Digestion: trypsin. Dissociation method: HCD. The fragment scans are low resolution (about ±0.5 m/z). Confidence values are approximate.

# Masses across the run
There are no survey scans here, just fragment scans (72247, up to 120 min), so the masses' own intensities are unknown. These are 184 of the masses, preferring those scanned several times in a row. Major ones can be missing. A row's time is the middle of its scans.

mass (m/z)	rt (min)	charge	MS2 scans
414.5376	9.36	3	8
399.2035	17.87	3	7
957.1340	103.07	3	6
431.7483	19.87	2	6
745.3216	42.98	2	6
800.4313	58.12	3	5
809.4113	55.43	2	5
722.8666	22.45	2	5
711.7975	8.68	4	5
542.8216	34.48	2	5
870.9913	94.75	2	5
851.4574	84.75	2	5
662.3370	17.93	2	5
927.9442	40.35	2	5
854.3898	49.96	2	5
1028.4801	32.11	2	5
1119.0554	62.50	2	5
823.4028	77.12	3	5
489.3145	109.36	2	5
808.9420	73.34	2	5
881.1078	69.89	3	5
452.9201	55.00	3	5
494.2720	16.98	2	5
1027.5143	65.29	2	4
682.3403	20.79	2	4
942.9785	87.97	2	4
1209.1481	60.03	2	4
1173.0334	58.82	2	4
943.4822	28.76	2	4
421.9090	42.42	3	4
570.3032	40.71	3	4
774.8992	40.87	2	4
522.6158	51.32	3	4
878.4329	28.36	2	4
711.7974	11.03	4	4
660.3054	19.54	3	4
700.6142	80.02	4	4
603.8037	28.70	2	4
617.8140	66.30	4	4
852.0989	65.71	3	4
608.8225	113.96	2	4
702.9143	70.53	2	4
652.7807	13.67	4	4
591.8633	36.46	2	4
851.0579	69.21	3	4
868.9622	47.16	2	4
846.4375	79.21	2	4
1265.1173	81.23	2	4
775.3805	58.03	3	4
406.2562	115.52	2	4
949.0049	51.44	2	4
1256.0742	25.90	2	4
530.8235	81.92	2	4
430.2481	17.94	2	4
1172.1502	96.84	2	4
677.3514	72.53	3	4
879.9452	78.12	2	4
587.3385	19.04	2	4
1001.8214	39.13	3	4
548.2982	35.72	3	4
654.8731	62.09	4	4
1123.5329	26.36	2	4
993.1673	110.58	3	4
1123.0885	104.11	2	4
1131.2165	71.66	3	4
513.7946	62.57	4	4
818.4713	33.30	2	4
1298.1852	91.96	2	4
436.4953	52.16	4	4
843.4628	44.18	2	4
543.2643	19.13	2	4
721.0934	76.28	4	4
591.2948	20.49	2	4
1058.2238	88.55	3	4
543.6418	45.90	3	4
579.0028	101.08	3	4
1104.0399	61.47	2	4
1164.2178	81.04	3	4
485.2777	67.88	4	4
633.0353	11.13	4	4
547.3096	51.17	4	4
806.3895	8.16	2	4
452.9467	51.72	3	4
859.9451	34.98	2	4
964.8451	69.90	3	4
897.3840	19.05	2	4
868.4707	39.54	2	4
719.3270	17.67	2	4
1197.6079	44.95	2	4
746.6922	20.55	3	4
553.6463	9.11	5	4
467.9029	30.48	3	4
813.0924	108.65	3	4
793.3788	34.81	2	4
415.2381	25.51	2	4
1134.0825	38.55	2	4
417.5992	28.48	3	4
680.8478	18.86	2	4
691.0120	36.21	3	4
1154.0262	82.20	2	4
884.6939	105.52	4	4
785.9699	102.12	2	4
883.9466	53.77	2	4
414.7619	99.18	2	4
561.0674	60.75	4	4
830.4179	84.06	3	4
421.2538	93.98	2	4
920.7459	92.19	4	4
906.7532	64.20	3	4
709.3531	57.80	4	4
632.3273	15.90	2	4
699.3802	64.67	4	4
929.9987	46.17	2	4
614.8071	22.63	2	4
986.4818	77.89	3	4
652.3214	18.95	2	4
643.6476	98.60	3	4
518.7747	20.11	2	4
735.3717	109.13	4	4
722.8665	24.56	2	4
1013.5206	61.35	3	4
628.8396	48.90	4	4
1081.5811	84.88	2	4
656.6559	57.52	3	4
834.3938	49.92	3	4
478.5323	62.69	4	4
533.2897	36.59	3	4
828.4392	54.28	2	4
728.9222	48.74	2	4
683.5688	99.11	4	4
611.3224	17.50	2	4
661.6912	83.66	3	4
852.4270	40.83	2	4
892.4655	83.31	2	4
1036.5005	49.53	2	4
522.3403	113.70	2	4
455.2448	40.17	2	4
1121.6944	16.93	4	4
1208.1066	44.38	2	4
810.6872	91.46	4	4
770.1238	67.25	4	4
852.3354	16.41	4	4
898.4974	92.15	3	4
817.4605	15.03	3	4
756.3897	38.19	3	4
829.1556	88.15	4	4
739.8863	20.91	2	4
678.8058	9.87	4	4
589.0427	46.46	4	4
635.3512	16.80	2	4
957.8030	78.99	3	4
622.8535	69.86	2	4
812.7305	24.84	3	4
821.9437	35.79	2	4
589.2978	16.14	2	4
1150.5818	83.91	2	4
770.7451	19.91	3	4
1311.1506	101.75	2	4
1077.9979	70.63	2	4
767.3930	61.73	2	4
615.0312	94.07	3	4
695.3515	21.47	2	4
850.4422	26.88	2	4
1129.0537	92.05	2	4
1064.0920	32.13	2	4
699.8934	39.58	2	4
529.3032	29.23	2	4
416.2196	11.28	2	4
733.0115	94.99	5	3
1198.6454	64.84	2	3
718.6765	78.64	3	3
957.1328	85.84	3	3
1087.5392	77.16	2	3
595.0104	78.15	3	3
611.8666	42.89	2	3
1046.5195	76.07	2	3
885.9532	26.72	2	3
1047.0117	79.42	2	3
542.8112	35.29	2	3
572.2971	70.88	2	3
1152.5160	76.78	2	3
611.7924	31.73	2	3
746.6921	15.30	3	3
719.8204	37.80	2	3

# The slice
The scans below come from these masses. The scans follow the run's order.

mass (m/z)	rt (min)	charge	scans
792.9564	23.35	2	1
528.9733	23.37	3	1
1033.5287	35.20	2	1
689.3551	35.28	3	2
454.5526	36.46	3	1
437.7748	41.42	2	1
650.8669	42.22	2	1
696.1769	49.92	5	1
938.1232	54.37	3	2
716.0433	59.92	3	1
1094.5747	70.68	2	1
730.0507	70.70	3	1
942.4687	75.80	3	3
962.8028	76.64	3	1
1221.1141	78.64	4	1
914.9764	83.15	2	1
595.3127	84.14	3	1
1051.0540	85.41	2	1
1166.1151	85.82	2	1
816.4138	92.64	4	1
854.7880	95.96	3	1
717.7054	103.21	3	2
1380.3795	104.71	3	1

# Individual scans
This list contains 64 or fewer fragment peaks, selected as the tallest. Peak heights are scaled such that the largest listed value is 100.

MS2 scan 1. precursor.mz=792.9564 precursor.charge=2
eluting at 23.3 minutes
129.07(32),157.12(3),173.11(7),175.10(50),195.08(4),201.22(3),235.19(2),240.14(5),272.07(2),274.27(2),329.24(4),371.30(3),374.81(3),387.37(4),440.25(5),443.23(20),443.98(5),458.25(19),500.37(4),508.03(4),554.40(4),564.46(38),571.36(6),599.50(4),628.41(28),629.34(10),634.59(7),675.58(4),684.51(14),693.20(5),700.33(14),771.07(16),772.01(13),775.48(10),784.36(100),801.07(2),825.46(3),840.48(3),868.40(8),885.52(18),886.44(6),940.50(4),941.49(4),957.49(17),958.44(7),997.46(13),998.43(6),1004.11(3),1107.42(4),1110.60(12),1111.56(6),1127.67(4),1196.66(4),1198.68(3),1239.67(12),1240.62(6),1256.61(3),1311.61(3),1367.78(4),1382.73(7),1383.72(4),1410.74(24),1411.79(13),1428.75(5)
First choice: SLKEIETRPGSIVR - 99%
Fragment annotation: 157.12 is y1-H2O, 173.11 is a2, 175.10 is y1, 201.22 is b2, 274.27 is y2, 329.24 is b3, 387.37 is y3, 440.25 is b4-H2O, 443.23 is y8(2+), 458.25 is b4, 554.40 is b5-NH3, 564.46 is y10(2+), 571.36 is b5, 628.41 is y6, 629.34 is y6 iso1, 700.33 is b6, 868.40 is y8-NH3, 885.52 is y8, 886.44 is y8 iso1, 940.50 is b8-NH3, 957.49 is b8, 958.44 is b8 iso1, 997.46 is y9-NH3, 998.43 is y9-NH3 iso1, 1110.60 is y10-NH3, 1111.56 is b10, 1127.67 is y10, 1198.68 is b11, 1239.67 is y11-NH3, 1240.62 is y11-NH3 iso1, 1256.61 is y11, 1311.61 is b12, 1367.78 is y12-NH3, 1382.73 is a13, 1410.74 is b13, 1411.79 is b13 iso1

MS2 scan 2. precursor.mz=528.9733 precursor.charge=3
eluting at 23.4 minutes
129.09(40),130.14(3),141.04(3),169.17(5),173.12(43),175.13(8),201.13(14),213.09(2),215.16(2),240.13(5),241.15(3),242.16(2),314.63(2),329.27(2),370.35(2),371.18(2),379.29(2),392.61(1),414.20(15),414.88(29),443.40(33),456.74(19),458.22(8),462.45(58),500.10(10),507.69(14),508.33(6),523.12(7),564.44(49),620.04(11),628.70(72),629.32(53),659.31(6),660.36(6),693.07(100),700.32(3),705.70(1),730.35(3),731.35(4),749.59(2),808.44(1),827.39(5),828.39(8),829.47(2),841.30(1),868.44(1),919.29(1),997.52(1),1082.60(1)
Same neutral mass as scan 1, at another charge and at about the same time. The peaks in common include scan 1's b2, b3, b4, b6, y1, y8(2+) and y10(2+).
First choice: SLKEIETRPGSIVR - 99%
Fragment annotation: 173.12 is a2, 175.13 is y1, 201.13 is b2, 329.27 is b3, 370.35 is y3-NH3, 443.40 is y8(2+), 458.22 is b4, 462.45 is y12(3+), 500.10 is y13(3+), 507.69 is y9(2+), 523.12 is prec-H2O(3+), 564.44 is y10(2+), 620.04 is y11-H2O(2+), 629.32 is y11(2+), 693.07 is y12(2+), 700.32 is b6, 749.59 is y13(2+)

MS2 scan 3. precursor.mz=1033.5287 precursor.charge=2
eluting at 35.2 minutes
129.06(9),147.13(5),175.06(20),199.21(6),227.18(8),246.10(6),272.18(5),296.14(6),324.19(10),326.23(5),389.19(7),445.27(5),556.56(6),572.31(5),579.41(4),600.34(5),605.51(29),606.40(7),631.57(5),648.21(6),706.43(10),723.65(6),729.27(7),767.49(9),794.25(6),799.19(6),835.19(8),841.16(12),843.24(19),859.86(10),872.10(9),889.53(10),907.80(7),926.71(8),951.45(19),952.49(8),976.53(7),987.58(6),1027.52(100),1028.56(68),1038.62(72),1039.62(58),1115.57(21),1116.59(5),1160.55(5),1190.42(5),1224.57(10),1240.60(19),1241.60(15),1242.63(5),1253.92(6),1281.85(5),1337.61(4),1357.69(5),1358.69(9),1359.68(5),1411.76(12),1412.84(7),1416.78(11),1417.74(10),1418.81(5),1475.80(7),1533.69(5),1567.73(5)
First choice: VAATRTEIGTDVNYGEITR - 90%
Fragment annotation: 175.06 is y1, 389.19 is y3, 572.31 is a6, 600.34 is b6, 729.27 is b7, 951.45 is y8, 952.49 is y8 iso1, 1115.57 is b11, 1116.59 is b11 iso1, 1224.57 is y11, 1337.61 is y12, 1567.73 is y14

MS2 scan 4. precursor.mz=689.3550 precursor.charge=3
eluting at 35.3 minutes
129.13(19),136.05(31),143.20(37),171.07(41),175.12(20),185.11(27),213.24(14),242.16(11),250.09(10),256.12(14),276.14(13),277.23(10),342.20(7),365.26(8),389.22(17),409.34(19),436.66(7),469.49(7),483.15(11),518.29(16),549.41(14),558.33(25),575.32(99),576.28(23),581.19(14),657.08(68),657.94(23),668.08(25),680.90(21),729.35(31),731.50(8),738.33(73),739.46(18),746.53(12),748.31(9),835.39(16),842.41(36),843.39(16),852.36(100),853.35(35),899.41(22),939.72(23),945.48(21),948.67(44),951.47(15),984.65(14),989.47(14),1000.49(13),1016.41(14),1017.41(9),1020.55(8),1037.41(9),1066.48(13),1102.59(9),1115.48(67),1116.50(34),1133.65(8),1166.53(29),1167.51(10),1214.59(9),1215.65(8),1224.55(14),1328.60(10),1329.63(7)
The same neutral mass as scan 3, at another charge and at about the same time. The peaks in common include scan 3's b7, b11, y1, y3, y8 and y11.
First choice: VAATRTEIGTDVNYGEITR - 99%
Fragment annotation: 136.05 is Y immonium, 143.20 is a2, 171.07 is b2, 175.12 is y1, 242.16 is b3, 250.09 is b5(2+), 276.14 is y2, 365.26 is b7(2+), 389.22 is y3, 518.29 is y4, 549.41 is b11-H2O(2+), 558.33 is b11(2+) or y5-NH3, 575.32 is y5, 576.28 is y5 iso1, 729.35 is b7, 738.33 is y6, 739.46 is y6 iso1, 746.53 is b14(2+), 835.39 is y7-NH3, 842.41 is b8, 843.39 is b8 iso1, 852.36 is y7, 853.35 is y7 iso1, 899.41 is b9, 948.67 is y17(2+), 951.47 is y8, 1000.49 is b10, 1066.48 is y9, 1115.48 is b11, 1116.50 is b11 iso1, 1214.59 is b12, 1215.65 is b12 iso1, 1224.55 is y11, 1328.60 is b13, 1329.63 is b13 iso1

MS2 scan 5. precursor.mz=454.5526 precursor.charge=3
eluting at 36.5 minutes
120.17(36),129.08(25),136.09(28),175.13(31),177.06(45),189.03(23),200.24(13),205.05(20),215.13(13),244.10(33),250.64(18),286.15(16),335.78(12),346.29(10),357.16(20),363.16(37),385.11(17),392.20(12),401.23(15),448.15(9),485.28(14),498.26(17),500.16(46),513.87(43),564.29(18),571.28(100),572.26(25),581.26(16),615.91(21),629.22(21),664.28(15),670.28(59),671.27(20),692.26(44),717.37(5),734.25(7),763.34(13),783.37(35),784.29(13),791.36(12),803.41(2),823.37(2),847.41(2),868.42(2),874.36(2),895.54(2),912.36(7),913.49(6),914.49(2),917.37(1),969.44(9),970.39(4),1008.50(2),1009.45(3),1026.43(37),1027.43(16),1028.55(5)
First choice: MGFGGELVAHGMR - 99%
Fragment annotation: 120.17 is F immonium, 175.13 is y1, 189.03 is b2, 250.64 is y4(2+), 286.15 is y5(2+), 335.78 is y6(2+), 363.16 is y3, 392.20 is y7(2+), 485.28 is y9(2+), 500.16 is y4, 513.87 is y10(2+), 571.28 is y5, 572.26 is y5 iso1, 615.91 is y12(2+), 670.28 is y6, 671.27 is y6 iso1, 692.26 is b7, 783.37 is y7, 784.29 is y7 iso1, 791.36 is b8, 912.36 is y8, 969.44 is y9, 970.39 is y9 iso1, 1009.45 is y10-NH3, 1026.43 is y10, 1027.43 is y10 iso1

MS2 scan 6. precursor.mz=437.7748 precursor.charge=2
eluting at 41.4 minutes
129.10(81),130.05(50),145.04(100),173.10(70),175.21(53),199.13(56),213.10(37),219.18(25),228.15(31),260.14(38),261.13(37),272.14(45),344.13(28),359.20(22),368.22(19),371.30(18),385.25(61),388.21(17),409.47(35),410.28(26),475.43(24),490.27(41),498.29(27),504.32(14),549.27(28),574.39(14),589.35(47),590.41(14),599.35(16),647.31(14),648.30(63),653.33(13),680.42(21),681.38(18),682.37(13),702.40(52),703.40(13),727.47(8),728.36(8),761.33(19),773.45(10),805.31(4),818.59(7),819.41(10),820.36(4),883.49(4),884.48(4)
First choice: TAIVMVLK - 99%
Fragment annotation: 129.10 is y1-H2O, 145.04 is a2, 173.10 is b2, 260.14 is y2, 359.20 is y3, 385.25 is b4, 490.27 is y4, 498.29 is b5-H2O, 589.35 is y5, 590.41 is y5 iso1, 702.40 is y6, 703.40 is y6 iso1, 773.45 is y7

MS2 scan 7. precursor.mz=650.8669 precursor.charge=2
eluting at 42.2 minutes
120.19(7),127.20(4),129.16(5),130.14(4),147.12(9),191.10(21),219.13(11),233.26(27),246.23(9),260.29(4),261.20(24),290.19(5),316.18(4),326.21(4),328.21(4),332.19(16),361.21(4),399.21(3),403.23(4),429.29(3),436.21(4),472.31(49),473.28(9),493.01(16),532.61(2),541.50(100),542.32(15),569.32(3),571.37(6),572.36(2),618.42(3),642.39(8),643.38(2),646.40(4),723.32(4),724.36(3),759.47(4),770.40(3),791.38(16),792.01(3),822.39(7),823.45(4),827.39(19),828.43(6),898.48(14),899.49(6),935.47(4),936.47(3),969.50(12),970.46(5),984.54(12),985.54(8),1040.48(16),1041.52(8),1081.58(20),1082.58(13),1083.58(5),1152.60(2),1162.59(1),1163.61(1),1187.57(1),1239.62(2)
First choice: LFAAAGQAVPEVK - 99%
Fragment annotation: 120.19 is F immonium, 129.16 is y1-H2O, 147.12 is y1, 233.26 is a2, 246.23 is y2, 261.20 is b2, 332.19 is b3, 403.23 is b4, 472.31 is y4, 473.28 is y4 iso1, 571.37 is y5, 572.36 is y5 iso1, 642.39 is y6, 643.38 is y6 iso1, 770.40 is y7, 827.39 is y8, 828.43 is y8 iso1, 898.48 is y9, 899.49 is y9 iso1, 969.50 is y10, 970.46 is y10 iso1, 1040.48 is y11, 1041.52 is y11 iso1

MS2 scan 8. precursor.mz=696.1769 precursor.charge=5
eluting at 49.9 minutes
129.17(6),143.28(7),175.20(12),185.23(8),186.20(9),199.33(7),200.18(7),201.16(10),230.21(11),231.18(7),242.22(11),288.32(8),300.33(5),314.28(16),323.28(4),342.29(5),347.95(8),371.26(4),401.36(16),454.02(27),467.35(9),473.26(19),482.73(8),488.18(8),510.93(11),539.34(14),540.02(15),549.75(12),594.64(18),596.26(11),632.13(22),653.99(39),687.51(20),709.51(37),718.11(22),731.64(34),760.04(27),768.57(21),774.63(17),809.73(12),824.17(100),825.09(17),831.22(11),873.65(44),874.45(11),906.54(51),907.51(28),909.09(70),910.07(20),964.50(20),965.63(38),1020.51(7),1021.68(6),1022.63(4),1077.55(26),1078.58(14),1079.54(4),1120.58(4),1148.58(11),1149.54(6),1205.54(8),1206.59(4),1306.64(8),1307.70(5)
First choice: AAAQPHRFVGINQAGQVALLQTQGNPDGHVILR - 99%
Fragment annotation: 143.28 is b2, 175.20 is y1, 186.20 is a3, 201.16 is y3(2+), 288.32 is y2, 314.28 is a4, 342.29 is b4, 347.95 is y6(2+), 401.36 is y3, 454.02 is y8(2+), 510.93 is y9(2+), 539.34 is y10(2+), 549.75 is b16(3+), 632.13 is b12(2+), 653.99 is y18(3+) or y12(2+), 718.11 is y13(2+), 731.64 is b14(2+), 760.04 is b15(2+), 774.63 is y14(2+), 809.73 is y7, 824.17 is b16(2+), 831.22 is y15(2+), 873.65 is b17(2+), 906.54 is y8, 907.51 is y8 iso1, 909.09 is b18(2+), 965.63 is b19(2+), 1020.51 is y9, 1077.55 is y10, 1078.58 is y10 iso1, 1120.58 is a11, 1148.58 is b11, 1149.54 is b11 iso1, 1205.54 is y11, 1206.59 is y11 iso1, 1306.64 is y12, 1307.70 is y12 iso1

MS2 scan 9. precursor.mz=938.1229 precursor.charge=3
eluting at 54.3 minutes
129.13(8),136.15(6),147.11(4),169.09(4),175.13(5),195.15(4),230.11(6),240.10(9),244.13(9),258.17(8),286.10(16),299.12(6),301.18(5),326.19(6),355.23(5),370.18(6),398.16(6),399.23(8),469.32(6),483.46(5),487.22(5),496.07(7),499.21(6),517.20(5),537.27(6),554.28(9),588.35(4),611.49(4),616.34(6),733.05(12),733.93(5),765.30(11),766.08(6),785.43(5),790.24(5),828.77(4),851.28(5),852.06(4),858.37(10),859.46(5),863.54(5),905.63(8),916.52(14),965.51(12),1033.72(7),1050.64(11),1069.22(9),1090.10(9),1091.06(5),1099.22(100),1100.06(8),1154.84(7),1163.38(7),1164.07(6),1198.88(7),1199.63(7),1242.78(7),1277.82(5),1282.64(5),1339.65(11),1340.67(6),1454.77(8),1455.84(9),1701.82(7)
First choice: VSAASAEPPSTLPGAHPGLSESTNPMGHL - 90%
Fragment annotation: 169.09 is b2-H2O, 230.11 is a3, 240.10 is b3-H2O, 244.13 is b6(2+), 258.17 is b3, 301.18 is a4, 326.19 is y3, 398.16 is b5-H2O, 399.23 is b5-NH3, 469.32 is b6-H2O, 487.22 is b6, 554.28 is y5, 588.35 is a7, 616.34 is b7, 733.05 is y22(3+), 765.30 is y15-H2O(2+), 851.28 is y17(2+), 905.63 is b20-H2O(2+), 1050.64 is y21(2+), 1090.10 is y22-H2O(2+), 1099.22 is y22(2+), 1339.65 is y13, 1340.67 is y13 iso1, 1455.84 is b16-H2O, 1701.82 is y17

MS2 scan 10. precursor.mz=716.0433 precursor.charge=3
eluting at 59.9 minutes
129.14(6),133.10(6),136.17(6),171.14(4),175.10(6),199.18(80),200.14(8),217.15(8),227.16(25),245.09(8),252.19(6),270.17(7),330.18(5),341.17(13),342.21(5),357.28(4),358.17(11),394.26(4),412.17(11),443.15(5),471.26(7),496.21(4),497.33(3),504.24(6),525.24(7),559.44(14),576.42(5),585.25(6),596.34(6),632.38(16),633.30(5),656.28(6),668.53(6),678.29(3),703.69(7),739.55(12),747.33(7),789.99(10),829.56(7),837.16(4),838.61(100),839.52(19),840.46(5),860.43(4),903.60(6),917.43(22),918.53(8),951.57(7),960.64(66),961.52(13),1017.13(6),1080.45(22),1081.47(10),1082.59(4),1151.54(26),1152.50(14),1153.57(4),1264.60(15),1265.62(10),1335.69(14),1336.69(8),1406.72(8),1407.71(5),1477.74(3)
First choice: IIN(+0.98)EPTAAALAYGLDKGTGNR - 90%
Fragment annotation: 136.17 is Y immonium, 175.10 is y1, 199.18 is a2, 227.16 is b2, 342.21 is b3, 471.26 is b4, 504.24 is y5, 559.44 is y17(3+), 576.42 is y11(2+), 632.38 is y6, 633.30 is y6 iso1, 668.53 is y13(2+), 739.55 is y15(2+), 747.33 is y7, 789.99 is y16(2+), 829.56 is y17-H2O(2+), 838.61 is y17(2+), 860.43 is y8, 917.43 is y9, 918.53 is y9 iso1, 951.57 is y19-H2O(2+), 960.64 is y19(2+), 1017.13 is y20(2+), 1080.45 is y10, 1081.47 is y10 iso1, 1151.54 is y11, 1152.50 is y11 iso1, 1264.60 is y12, 1265.62 is y12 iso1, 1335.69 is y13, 1336.69 is y13 iso1, 1406.72 is y14, 1407.71 is y14 iso1, 1477.74 is y15

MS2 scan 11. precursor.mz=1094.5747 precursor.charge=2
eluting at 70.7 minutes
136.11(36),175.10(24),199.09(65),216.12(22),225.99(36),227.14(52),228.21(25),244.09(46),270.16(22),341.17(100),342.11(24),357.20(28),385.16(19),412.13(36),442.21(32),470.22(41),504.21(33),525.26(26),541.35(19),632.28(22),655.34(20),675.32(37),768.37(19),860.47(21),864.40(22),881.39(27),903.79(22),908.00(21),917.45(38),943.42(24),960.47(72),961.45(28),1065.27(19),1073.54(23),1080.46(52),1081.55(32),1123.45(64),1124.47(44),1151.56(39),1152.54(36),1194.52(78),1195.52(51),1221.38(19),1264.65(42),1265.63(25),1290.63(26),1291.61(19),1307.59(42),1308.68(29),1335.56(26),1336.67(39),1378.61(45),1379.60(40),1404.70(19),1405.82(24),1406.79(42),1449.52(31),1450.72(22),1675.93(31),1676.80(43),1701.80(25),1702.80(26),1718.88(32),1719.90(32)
Relative to scan 10, this peptide measures about 42.03 Da heavier. The peaks in common include scan 10's b2, y1 and y5.
First choice: IINEPTAAALAYGLDK(+43.01)GTGNR - 80%
Fragment annotation: 136.11 is Y immonium, 175.10 is y1, 199.09 is a2, 227.14 is b2, 341.17 is b3, 442.21 is a4, 470.22 is b4, 504.21 is y5, 675.32 is y6, 864.40 is b9-NH3, 881.39 is b9, 943.42 is y9-NH3, 960.47 is y9, 961.45 is y9 iso1, 1123.45 is y10, 1124.47 is y10 iso1, 1194.52 is y11, 1195.52 is y11 iso1, 1290.63 is y12-NH3, 1291.61 is y12-NH3 iso1, 1307.59 is y12, 1308.68 is y12 iso1, 1378.61 is y13, 1379.60 is y13 iso1, 1449.52 is y14, 1450.72 is y14 iso1, 1701.80 is y17-NH3, 1702.80 is y17-NH3 iso1, 1718.88 is y17, 1719.90 is y17 iso1

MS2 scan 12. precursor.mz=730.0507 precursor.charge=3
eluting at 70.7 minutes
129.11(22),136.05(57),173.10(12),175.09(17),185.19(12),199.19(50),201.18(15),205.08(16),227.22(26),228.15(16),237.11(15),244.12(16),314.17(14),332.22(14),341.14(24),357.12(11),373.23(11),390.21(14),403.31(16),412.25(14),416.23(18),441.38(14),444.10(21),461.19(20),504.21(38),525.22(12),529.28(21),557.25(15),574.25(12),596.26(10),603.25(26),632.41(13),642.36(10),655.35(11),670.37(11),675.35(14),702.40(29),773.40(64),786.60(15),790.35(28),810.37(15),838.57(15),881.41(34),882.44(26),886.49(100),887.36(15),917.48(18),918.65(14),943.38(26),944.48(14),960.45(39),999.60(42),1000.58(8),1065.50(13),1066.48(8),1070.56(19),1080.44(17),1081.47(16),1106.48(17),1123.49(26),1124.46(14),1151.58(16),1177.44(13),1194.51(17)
Against scan 10, this peptide measures about 42.02 Da heavier. Shared peaks include that scan's b2, y1 and y5.
First choice: IINEPTAAALAYGLDK(+43.01)GTGNR - 90%
Fragment annotation: 136.05 is Y immonium, 175.09 is y1, 199.19 is a2, 227.22 is b2, 341.14 is b3, 504.21 is y5, 675.35 is y6, 790.35 is y7, 810.37 is b8, 881.41 is b9, 943.38 is y9-NH3, 944.48 is y9-NH3 iso1, 960.45 is y9, 1065.50 is b11, 1066.48 is b11 iso1, 1106.48 is y10-NH3, 1123.49 is y10, 1124.46 is y10 iso1, 1194.51 is y11

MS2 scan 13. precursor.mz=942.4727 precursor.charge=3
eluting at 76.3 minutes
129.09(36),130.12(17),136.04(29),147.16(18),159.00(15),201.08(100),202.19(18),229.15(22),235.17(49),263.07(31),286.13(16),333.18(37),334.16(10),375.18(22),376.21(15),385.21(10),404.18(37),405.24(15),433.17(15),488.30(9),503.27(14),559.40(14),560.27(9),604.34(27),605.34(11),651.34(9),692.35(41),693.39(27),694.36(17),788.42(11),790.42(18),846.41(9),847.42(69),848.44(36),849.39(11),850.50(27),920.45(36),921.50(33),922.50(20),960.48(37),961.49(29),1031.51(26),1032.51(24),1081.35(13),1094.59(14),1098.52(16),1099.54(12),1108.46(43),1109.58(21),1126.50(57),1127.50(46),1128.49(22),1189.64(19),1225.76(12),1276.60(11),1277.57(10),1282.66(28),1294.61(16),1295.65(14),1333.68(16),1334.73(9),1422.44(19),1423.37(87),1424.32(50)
First choice: unknown

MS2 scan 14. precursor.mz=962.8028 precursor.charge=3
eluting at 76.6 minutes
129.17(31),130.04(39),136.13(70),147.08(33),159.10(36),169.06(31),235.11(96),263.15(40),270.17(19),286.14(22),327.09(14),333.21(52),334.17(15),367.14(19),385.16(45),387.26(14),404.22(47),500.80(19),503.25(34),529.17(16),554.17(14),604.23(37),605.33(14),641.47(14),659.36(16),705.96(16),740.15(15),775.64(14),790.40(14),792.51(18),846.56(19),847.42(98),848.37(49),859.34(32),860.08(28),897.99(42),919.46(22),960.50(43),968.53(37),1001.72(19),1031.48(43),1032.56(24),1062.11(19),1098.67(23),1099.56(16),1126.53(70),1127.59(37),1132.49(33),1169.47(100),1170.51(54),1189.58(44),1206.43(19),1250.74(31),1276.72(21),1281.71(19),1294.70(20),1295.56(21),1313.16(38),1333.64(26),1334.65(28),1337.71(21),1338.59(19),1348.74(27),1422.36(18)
First choice: none found

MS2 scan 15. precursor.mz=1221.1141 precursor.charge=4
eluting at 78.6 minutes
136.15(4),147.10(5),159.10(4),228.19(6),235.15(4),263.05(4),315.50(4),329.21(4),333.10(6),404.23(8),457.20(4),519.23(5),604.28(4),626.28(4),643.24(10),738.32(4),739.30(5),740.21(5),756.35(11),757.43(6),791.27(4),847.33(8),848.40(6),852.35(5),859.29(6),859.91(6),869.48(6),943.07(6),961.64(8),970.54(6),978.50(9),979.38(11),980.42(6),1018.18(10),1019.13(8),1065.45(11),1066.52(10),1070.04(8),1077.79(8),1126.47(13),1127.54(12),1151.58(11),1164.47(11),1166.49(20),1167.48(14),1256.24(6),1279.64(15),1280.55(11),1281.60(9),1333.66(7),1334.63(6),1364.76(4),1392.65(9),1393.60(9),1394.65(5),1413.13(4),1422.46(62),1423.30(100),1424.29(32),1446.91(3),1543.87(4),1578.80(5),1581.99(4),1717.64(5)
First choice: no reliable match

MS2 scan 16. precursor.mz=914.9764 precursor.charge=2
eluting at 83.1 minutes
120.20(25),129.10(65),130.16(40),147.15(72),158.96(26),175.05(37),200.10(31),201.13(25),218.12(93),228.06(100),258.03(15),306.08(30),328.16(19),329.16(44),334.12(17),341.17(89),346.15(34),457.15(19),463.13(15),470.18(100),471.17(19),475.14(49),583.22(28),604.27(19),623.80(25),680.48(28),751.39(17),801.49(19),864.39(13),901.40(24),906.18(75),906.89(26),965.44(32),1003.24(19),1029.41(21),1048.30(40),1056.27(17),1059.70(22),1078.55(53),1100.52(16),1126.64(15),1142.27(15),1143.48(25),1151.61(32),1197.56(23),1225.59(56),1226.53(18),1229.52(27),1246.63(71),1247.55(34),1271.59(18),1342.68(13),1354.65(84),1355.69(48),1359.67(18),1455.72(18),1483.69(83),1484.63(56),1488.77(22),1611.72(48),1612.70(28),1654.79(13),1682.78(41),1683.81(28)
First choice: (+27.99)-QALELPRELFEEQAK - 90%
Fragment annotation: 120.20 is F immonium, 129.10 is a1 or y1-H2O, 147.15 is y1, 200.10 is a2, 218.12 is y2, 228.06 is b2, 328.16 is y3-H2O, 329.16 is y3-NH3, 341.17 is b3, 346.15 is y3, 457.15 is y4-H2O, 470.18 is b4, 471.17 is b4 iso1, 475.14 is y4, 583.22 is b5, 604.27 is y5, 623.80 is y10(2+), 680.48 is y11(2+) or b6, 751.39 is y6, 801.49 is y13(2+), 864.39 is y7, 906.18 is prec-H2O(2+), 906.89 is prec-NH3(2+), 965.44 is b8, 1078.55 is b9, 1225.59 is b10, 1226.53 is b10 iso1, 1229.52 is y10-NH3, 1246.63 is y10, 1247.55 is y10 iso1, 1342.68 is y11-NH3, 1354.65 is b11, 1355.69 is b11 iso1, 1359.67 is y11, 1455.72 is a12, 1483.69 is b12, 1484.63 is b12 iso1, 1488.77 is y12, 1611.72 is b13, 1612.70 is b13 iso1, 1654.79 is y14-H2O or a14, 1682.78 is b14, 1683.81 is b14 iso1

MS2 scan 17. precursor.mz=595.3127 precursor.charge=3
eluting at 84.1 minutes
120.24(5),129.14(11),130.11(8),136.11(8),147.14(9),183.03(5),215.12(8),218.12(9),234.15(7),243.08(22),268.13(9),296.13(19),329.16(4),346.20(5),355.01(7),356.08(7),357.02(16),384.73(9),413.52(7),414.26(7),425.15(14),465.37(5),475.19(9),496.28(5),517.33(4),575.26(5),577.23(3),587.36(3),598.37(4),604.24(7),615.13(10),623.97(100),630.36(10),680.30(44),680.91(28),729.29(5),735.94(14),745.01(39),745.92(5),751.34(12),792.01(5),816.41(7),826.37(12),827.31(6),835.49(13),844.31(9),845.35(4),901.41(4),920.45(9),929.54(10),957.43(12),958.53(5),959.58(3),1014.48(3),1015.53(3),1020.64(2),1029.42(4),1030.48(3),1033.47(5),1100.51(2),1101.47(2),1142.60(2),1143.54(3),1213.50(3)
Compared with scan 16, this peptide measures about 45.02 Da lighter. Recurring here: that scan's y1, y2, y3, y4, y5, y6 and y10(2+). Moved by the same mass: that scan's b2 to 183.03, b3 to 296.13, b4 to 425.15, b8 to 920.45, b9 to 1033.47.
First choice: (-17.03)-QALELPRELFEEQAK - 99%
Fragment annotation: 129.14 is y1-H2O, 147.14 is y1, 183.03 is b2, 218.12 is y2, 268.13 is a3, 296.13 is b3, 329.16 is y3-NH3, 346.20 is y3, 425.15 is b4, 475.19 is y4, 517.33 is b9(2+), 575.26 is y9(2+), 604.24 is y5, 623.97 is y10(2+), 680.30 is y11(2+), 735.94 is y12-H2O(2+), 745.01 is y12(2+), 751.34 is y6, 920.45 is b8, 1033.47 is b9

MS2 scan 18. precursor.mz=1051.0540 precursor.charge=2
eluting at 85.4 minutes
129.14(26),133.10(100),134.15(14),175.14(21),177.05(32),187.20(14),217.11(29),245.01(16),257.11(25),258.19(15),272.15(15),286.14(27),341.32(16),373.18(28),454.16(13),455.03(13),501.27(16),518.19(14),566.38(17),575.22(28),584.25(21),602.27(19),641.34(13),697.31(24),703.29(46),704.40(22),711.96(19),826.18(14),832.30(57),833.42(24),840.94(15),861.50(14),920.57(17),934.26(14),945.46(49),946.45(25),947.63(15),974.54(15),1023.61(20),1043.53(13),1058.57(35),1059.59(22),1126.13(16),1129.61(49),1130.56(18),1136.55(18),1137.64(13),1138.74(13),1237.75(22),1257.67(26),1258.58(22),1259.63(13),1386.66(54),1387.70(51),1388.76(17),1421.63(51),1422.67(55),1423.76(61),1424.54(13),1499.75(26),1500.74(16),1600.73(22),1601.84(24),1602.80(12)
First choice: MLQQTIEQALLEQGRITE - 99%
Fragment annotation: 217.11 is a2, 245.01 is b2, 373.18 is b3, 501.27 is b4, 518.19 is y4, 575.22 is y5, 584.25 is b5-H2O, 602.27 is b5, 697.31 is b6-H2O, 703.29 is y6, 704.40 is y6 iso1, 832.30 is y7, 833.42 is y7 iso1, 945.46 is y8, 946.45 is y8 iso1, 1043.53 is b9, 1058.57 is y9, 1059.59 is y9 iso1, 1129.61 is y10, 1130.56 is y10 iso1, 1257.67 is y11, 1258.58 is y11 iso1, 1386.66 is y12, 1387.70 is y12 iso1, 1499.75 is y13, 1500.74 is y13 iso1, 1600.73 is y14, 1601.84 is y14 iso1

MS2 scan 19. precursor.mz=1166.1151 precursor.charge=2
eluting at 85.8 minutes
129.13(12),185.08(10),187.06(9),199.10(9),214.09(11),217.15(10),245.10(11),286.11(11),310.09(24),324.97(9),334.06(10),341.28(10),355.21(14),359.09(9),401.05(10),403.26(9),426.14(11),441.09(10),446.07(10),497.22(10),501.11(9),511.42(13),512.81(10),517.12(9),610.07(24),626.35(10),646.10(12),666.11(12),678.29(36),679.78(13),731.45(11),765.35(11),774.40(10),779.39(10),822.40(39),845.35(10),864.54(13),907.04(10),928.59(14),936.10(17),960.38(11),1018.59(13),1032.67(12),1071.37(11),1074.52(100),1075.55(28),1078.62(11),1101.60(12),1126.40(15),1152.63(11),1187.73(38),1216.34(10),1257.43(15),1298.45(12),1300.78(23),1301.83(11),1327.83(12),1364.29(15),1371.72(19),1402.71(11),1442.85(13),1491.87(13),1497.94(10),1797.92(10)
First choice: AAASFSPEQAALLPLGEPTAVYK - 90%
Fragment annotation: 129.13 is y1-H2O, 214.09 is b3, 310.09 is y2, 517.12 is b6-H2O, 678.29 is y6, 864.54 is y8, 960.38 is b10, 1074.52 is y10, 1075.55 is y10 iso1, 1126.40 is b12-H2O, 1187.73 is y11, 1257.43 is b13, 1300.78 is y12, 1301.83 is y12 iso1, 1371.72 is y13, 1442.85 is y14

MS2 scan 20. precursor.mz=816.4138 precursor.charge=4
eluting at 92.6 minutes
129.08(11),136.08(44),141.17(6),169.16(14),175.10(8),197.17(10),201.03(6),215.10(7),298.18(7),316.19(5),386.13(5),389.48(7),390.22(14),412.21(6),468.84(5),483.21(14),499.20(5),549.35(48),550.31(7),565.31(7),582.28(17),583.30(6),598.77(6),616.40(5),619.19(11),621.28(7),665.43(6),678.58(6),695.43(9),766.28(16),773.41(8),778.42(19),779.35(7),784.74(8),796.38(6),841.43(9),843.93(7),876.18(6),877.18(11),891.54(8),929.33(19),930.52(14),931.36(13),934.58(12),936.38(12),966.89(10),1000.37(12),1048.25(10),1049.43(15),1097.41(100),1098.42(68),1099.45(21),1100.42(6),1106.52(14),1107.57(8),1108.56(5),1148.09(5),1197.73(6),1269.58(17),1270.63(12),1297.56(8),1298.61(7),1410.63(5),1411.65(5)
First choice: MKEIAEAYLGHPVT(+27.99)NAVITVPAYFNDSQR - 80%
Fragment annotation: 136.08 is Y immonium, 175.10 is y1, 390.22 is y3, 468.84 is b8(2+), 549.35 is y9(2+), 598.77 is y10(2+), 619.19 is y5, 766.28 is y6, 773.41 is b7, 784.74 is b14(2+), 877.18 is b16(2+), 929.33 is y7, 930.52 is y7 iso1, 936.38 is b8, 1000.37 is y8, 1049.43 is b9, 1097.41 is y9, 1098.42 is y9 iso1, 1106.52 is b10, 1297.56 is y11, 1298.61 is y11 iso1, 1410.63 is y12, 1411.65 is a13

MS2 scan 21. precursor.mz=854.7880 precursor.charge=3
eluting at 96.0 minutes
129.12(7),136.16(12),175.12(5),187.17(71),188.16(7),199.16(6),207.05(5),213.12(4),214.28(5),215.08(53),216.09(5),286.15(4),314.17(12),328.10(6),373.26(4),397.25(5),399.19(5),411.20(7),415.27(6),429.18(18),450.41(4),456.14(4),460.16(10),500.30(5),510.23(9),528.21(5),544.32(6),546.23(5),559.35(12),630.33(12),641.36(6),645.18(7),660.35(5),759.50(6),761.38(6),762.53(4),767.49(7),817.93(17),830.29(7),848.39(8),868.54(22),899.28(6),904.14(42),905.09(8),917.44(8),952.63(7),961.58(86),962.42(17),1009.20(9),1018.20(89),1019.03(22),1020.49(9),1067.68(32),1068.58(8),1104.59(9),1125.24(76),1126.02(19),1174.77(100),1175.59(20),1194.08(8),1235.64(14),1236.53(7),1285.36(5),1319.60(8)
First choice: unassigned

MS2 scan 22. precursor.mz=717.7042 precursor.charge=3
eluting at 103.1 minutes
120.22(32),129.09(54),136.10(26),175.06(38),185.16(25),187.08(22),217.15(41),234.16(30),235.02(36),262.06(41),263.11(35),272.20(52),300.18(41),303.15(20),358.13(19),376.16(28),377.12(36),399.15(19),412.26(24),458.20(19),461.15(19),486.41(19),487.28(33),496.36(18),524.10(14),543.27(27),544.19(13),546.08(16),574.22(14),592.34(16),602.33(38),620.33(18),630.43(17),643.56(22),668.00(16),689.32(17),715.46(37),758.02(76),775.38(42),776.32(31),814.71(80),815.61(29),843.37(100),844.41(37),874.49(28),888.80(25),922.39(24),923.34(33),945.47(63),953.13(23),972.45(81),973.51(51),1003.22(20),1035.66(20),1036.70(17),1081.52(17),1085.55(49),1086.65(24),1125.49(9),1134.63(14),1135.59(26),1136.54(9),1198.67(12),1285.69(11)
First choice: FNN(+0.98)FINDSLLEGAIDALKR - 70% or FN(+0.98)NFINDSLLEGAIDALKR - 15%
These differ only in where the modification sits.
Fragment annotation (first sequence): 175.06 is y1, 234.16 is a2, 262.06 is b2, 303.15 is y2, 358.13 is y6(2+), 376.16 is b6(2+), 377.12 is b3, 399.15 is y3-NH3, 487.28 is y4, 524.10 is b4, 543.27 is y10(2+) or y15(3+), 592.34 is y16(3+), 602.33 is y5, 643.56 is y12(2+), 715.46 is y6, 758.02 is y14(2+), 775.38 is b14(2+), 814.71 is y15(2+), 843.37 is y8, 844.41 is y8 iso1, 945.47 is y17(2+), 972.45 is y9, 973.51 is y9 iso1, 1085.55 is y10, 1086.65 is y10 iso1, 1198.67 is y11, 1285.69 is y12

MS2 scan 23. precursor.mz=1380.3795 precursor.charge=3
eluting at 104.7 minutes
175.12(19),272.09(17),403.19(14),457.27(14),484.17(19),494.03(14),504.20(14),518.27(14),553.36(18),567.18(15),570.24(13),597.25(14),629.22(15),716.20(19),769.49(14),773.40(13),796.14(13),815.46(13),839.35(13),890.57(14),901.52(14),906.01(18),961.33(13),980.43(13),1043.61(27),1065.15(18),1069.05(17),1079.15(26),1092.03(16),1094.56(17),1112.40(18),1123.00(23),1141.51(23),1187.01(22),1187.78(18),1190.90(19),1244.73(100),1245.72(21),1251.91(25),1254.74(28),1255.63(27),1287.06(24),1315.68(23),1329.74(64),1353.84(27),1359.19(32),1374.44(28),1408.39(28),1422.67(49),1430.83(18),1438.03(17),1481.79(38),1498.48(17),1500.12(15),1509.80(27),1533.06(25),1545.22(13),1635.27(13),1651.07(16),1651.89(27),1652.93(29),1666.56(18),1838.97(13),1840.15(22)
First choice: SLADIQQRYPHLPYQFQASEN(+0.98)GLPMIETAAGLLNPVR - 80%
Fragment annotation: 175.12 is y1, 272.09 is b3, 839.35 is y8, 906.01 is b15(2+), 1043.61 is b17(2+) or b27(3+), 1079.15 is b18(2+), 1092.03 is y21(2+), 1187.01 is b20(2+), 1244.73 is b21(2+), 1251.91 is y33(3+), 1329.74 is b23(2+), 1359.19 is y25(2+), 1374.44 is prec-H2O(3+), 1422.67 is b12, 1481.79 is y14, 1500.12 is b26(2+), 1533.06 is y28(2+), 1651.07 is b29(2+), 1651.89 is y16, 1652.93 is y16 iso1

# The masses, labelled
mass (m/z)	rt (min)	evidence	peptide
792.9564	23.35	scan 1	SLKEIETRPGSIVR
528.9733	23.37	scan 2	SLKEIETRPGSIVR
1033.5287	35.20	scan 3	VAATRTEIGTDVNYGEITR
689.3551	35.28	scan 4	VAATRTEIGTDVNYGEITR
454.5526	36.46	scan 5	MGFGGELVAHGMR
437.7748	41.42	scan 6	TAIVMVLK
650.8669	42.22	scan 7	LFAAAGQAVPEVK
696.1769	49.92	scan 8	AAAQPHRFVGINQAGQVALLQTQGNPDGHVILR
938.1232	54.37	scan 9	VSAASAEPPSTLPGAHPGLSESTNPMGHL
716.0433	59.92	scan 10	IIN(+0.98)EPTAAALAYGLDKGTGNR
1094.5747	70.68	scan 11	IINEPTAAALAYGLDK(+43.01)GTGNR (uncertain)
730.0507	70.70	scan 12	IINEPTAAALAYGLDK(+43.01)GTGNR
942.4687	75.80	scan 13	not assigned
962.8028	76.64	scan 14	not assigned
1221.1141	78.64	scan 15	not assigned
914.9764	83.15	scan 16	(+27.99)-QALELPRELFEEQAK
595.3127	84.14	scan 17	(-17.03)-QALELPRELFEEQAK
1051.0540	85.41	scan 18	MLQQTIEQALLEQGRITE
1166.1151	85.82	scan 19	AAASFSPEQAALLPLGEPTAVYK
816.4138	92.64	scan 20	MKEIAEAYLGHPVT(+27.99)NAVITVPAYFNDSQR (uncertain)
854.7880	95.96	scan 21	not assigned
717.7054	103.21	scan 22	FNN(+0.98)FINDSLLEGAIDALKR (site uncertain)
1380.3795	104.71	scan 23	SLADIQQRYPHLPYQFQASEN(+0.98)GLPMIETAAGLLNPVR (uncertain)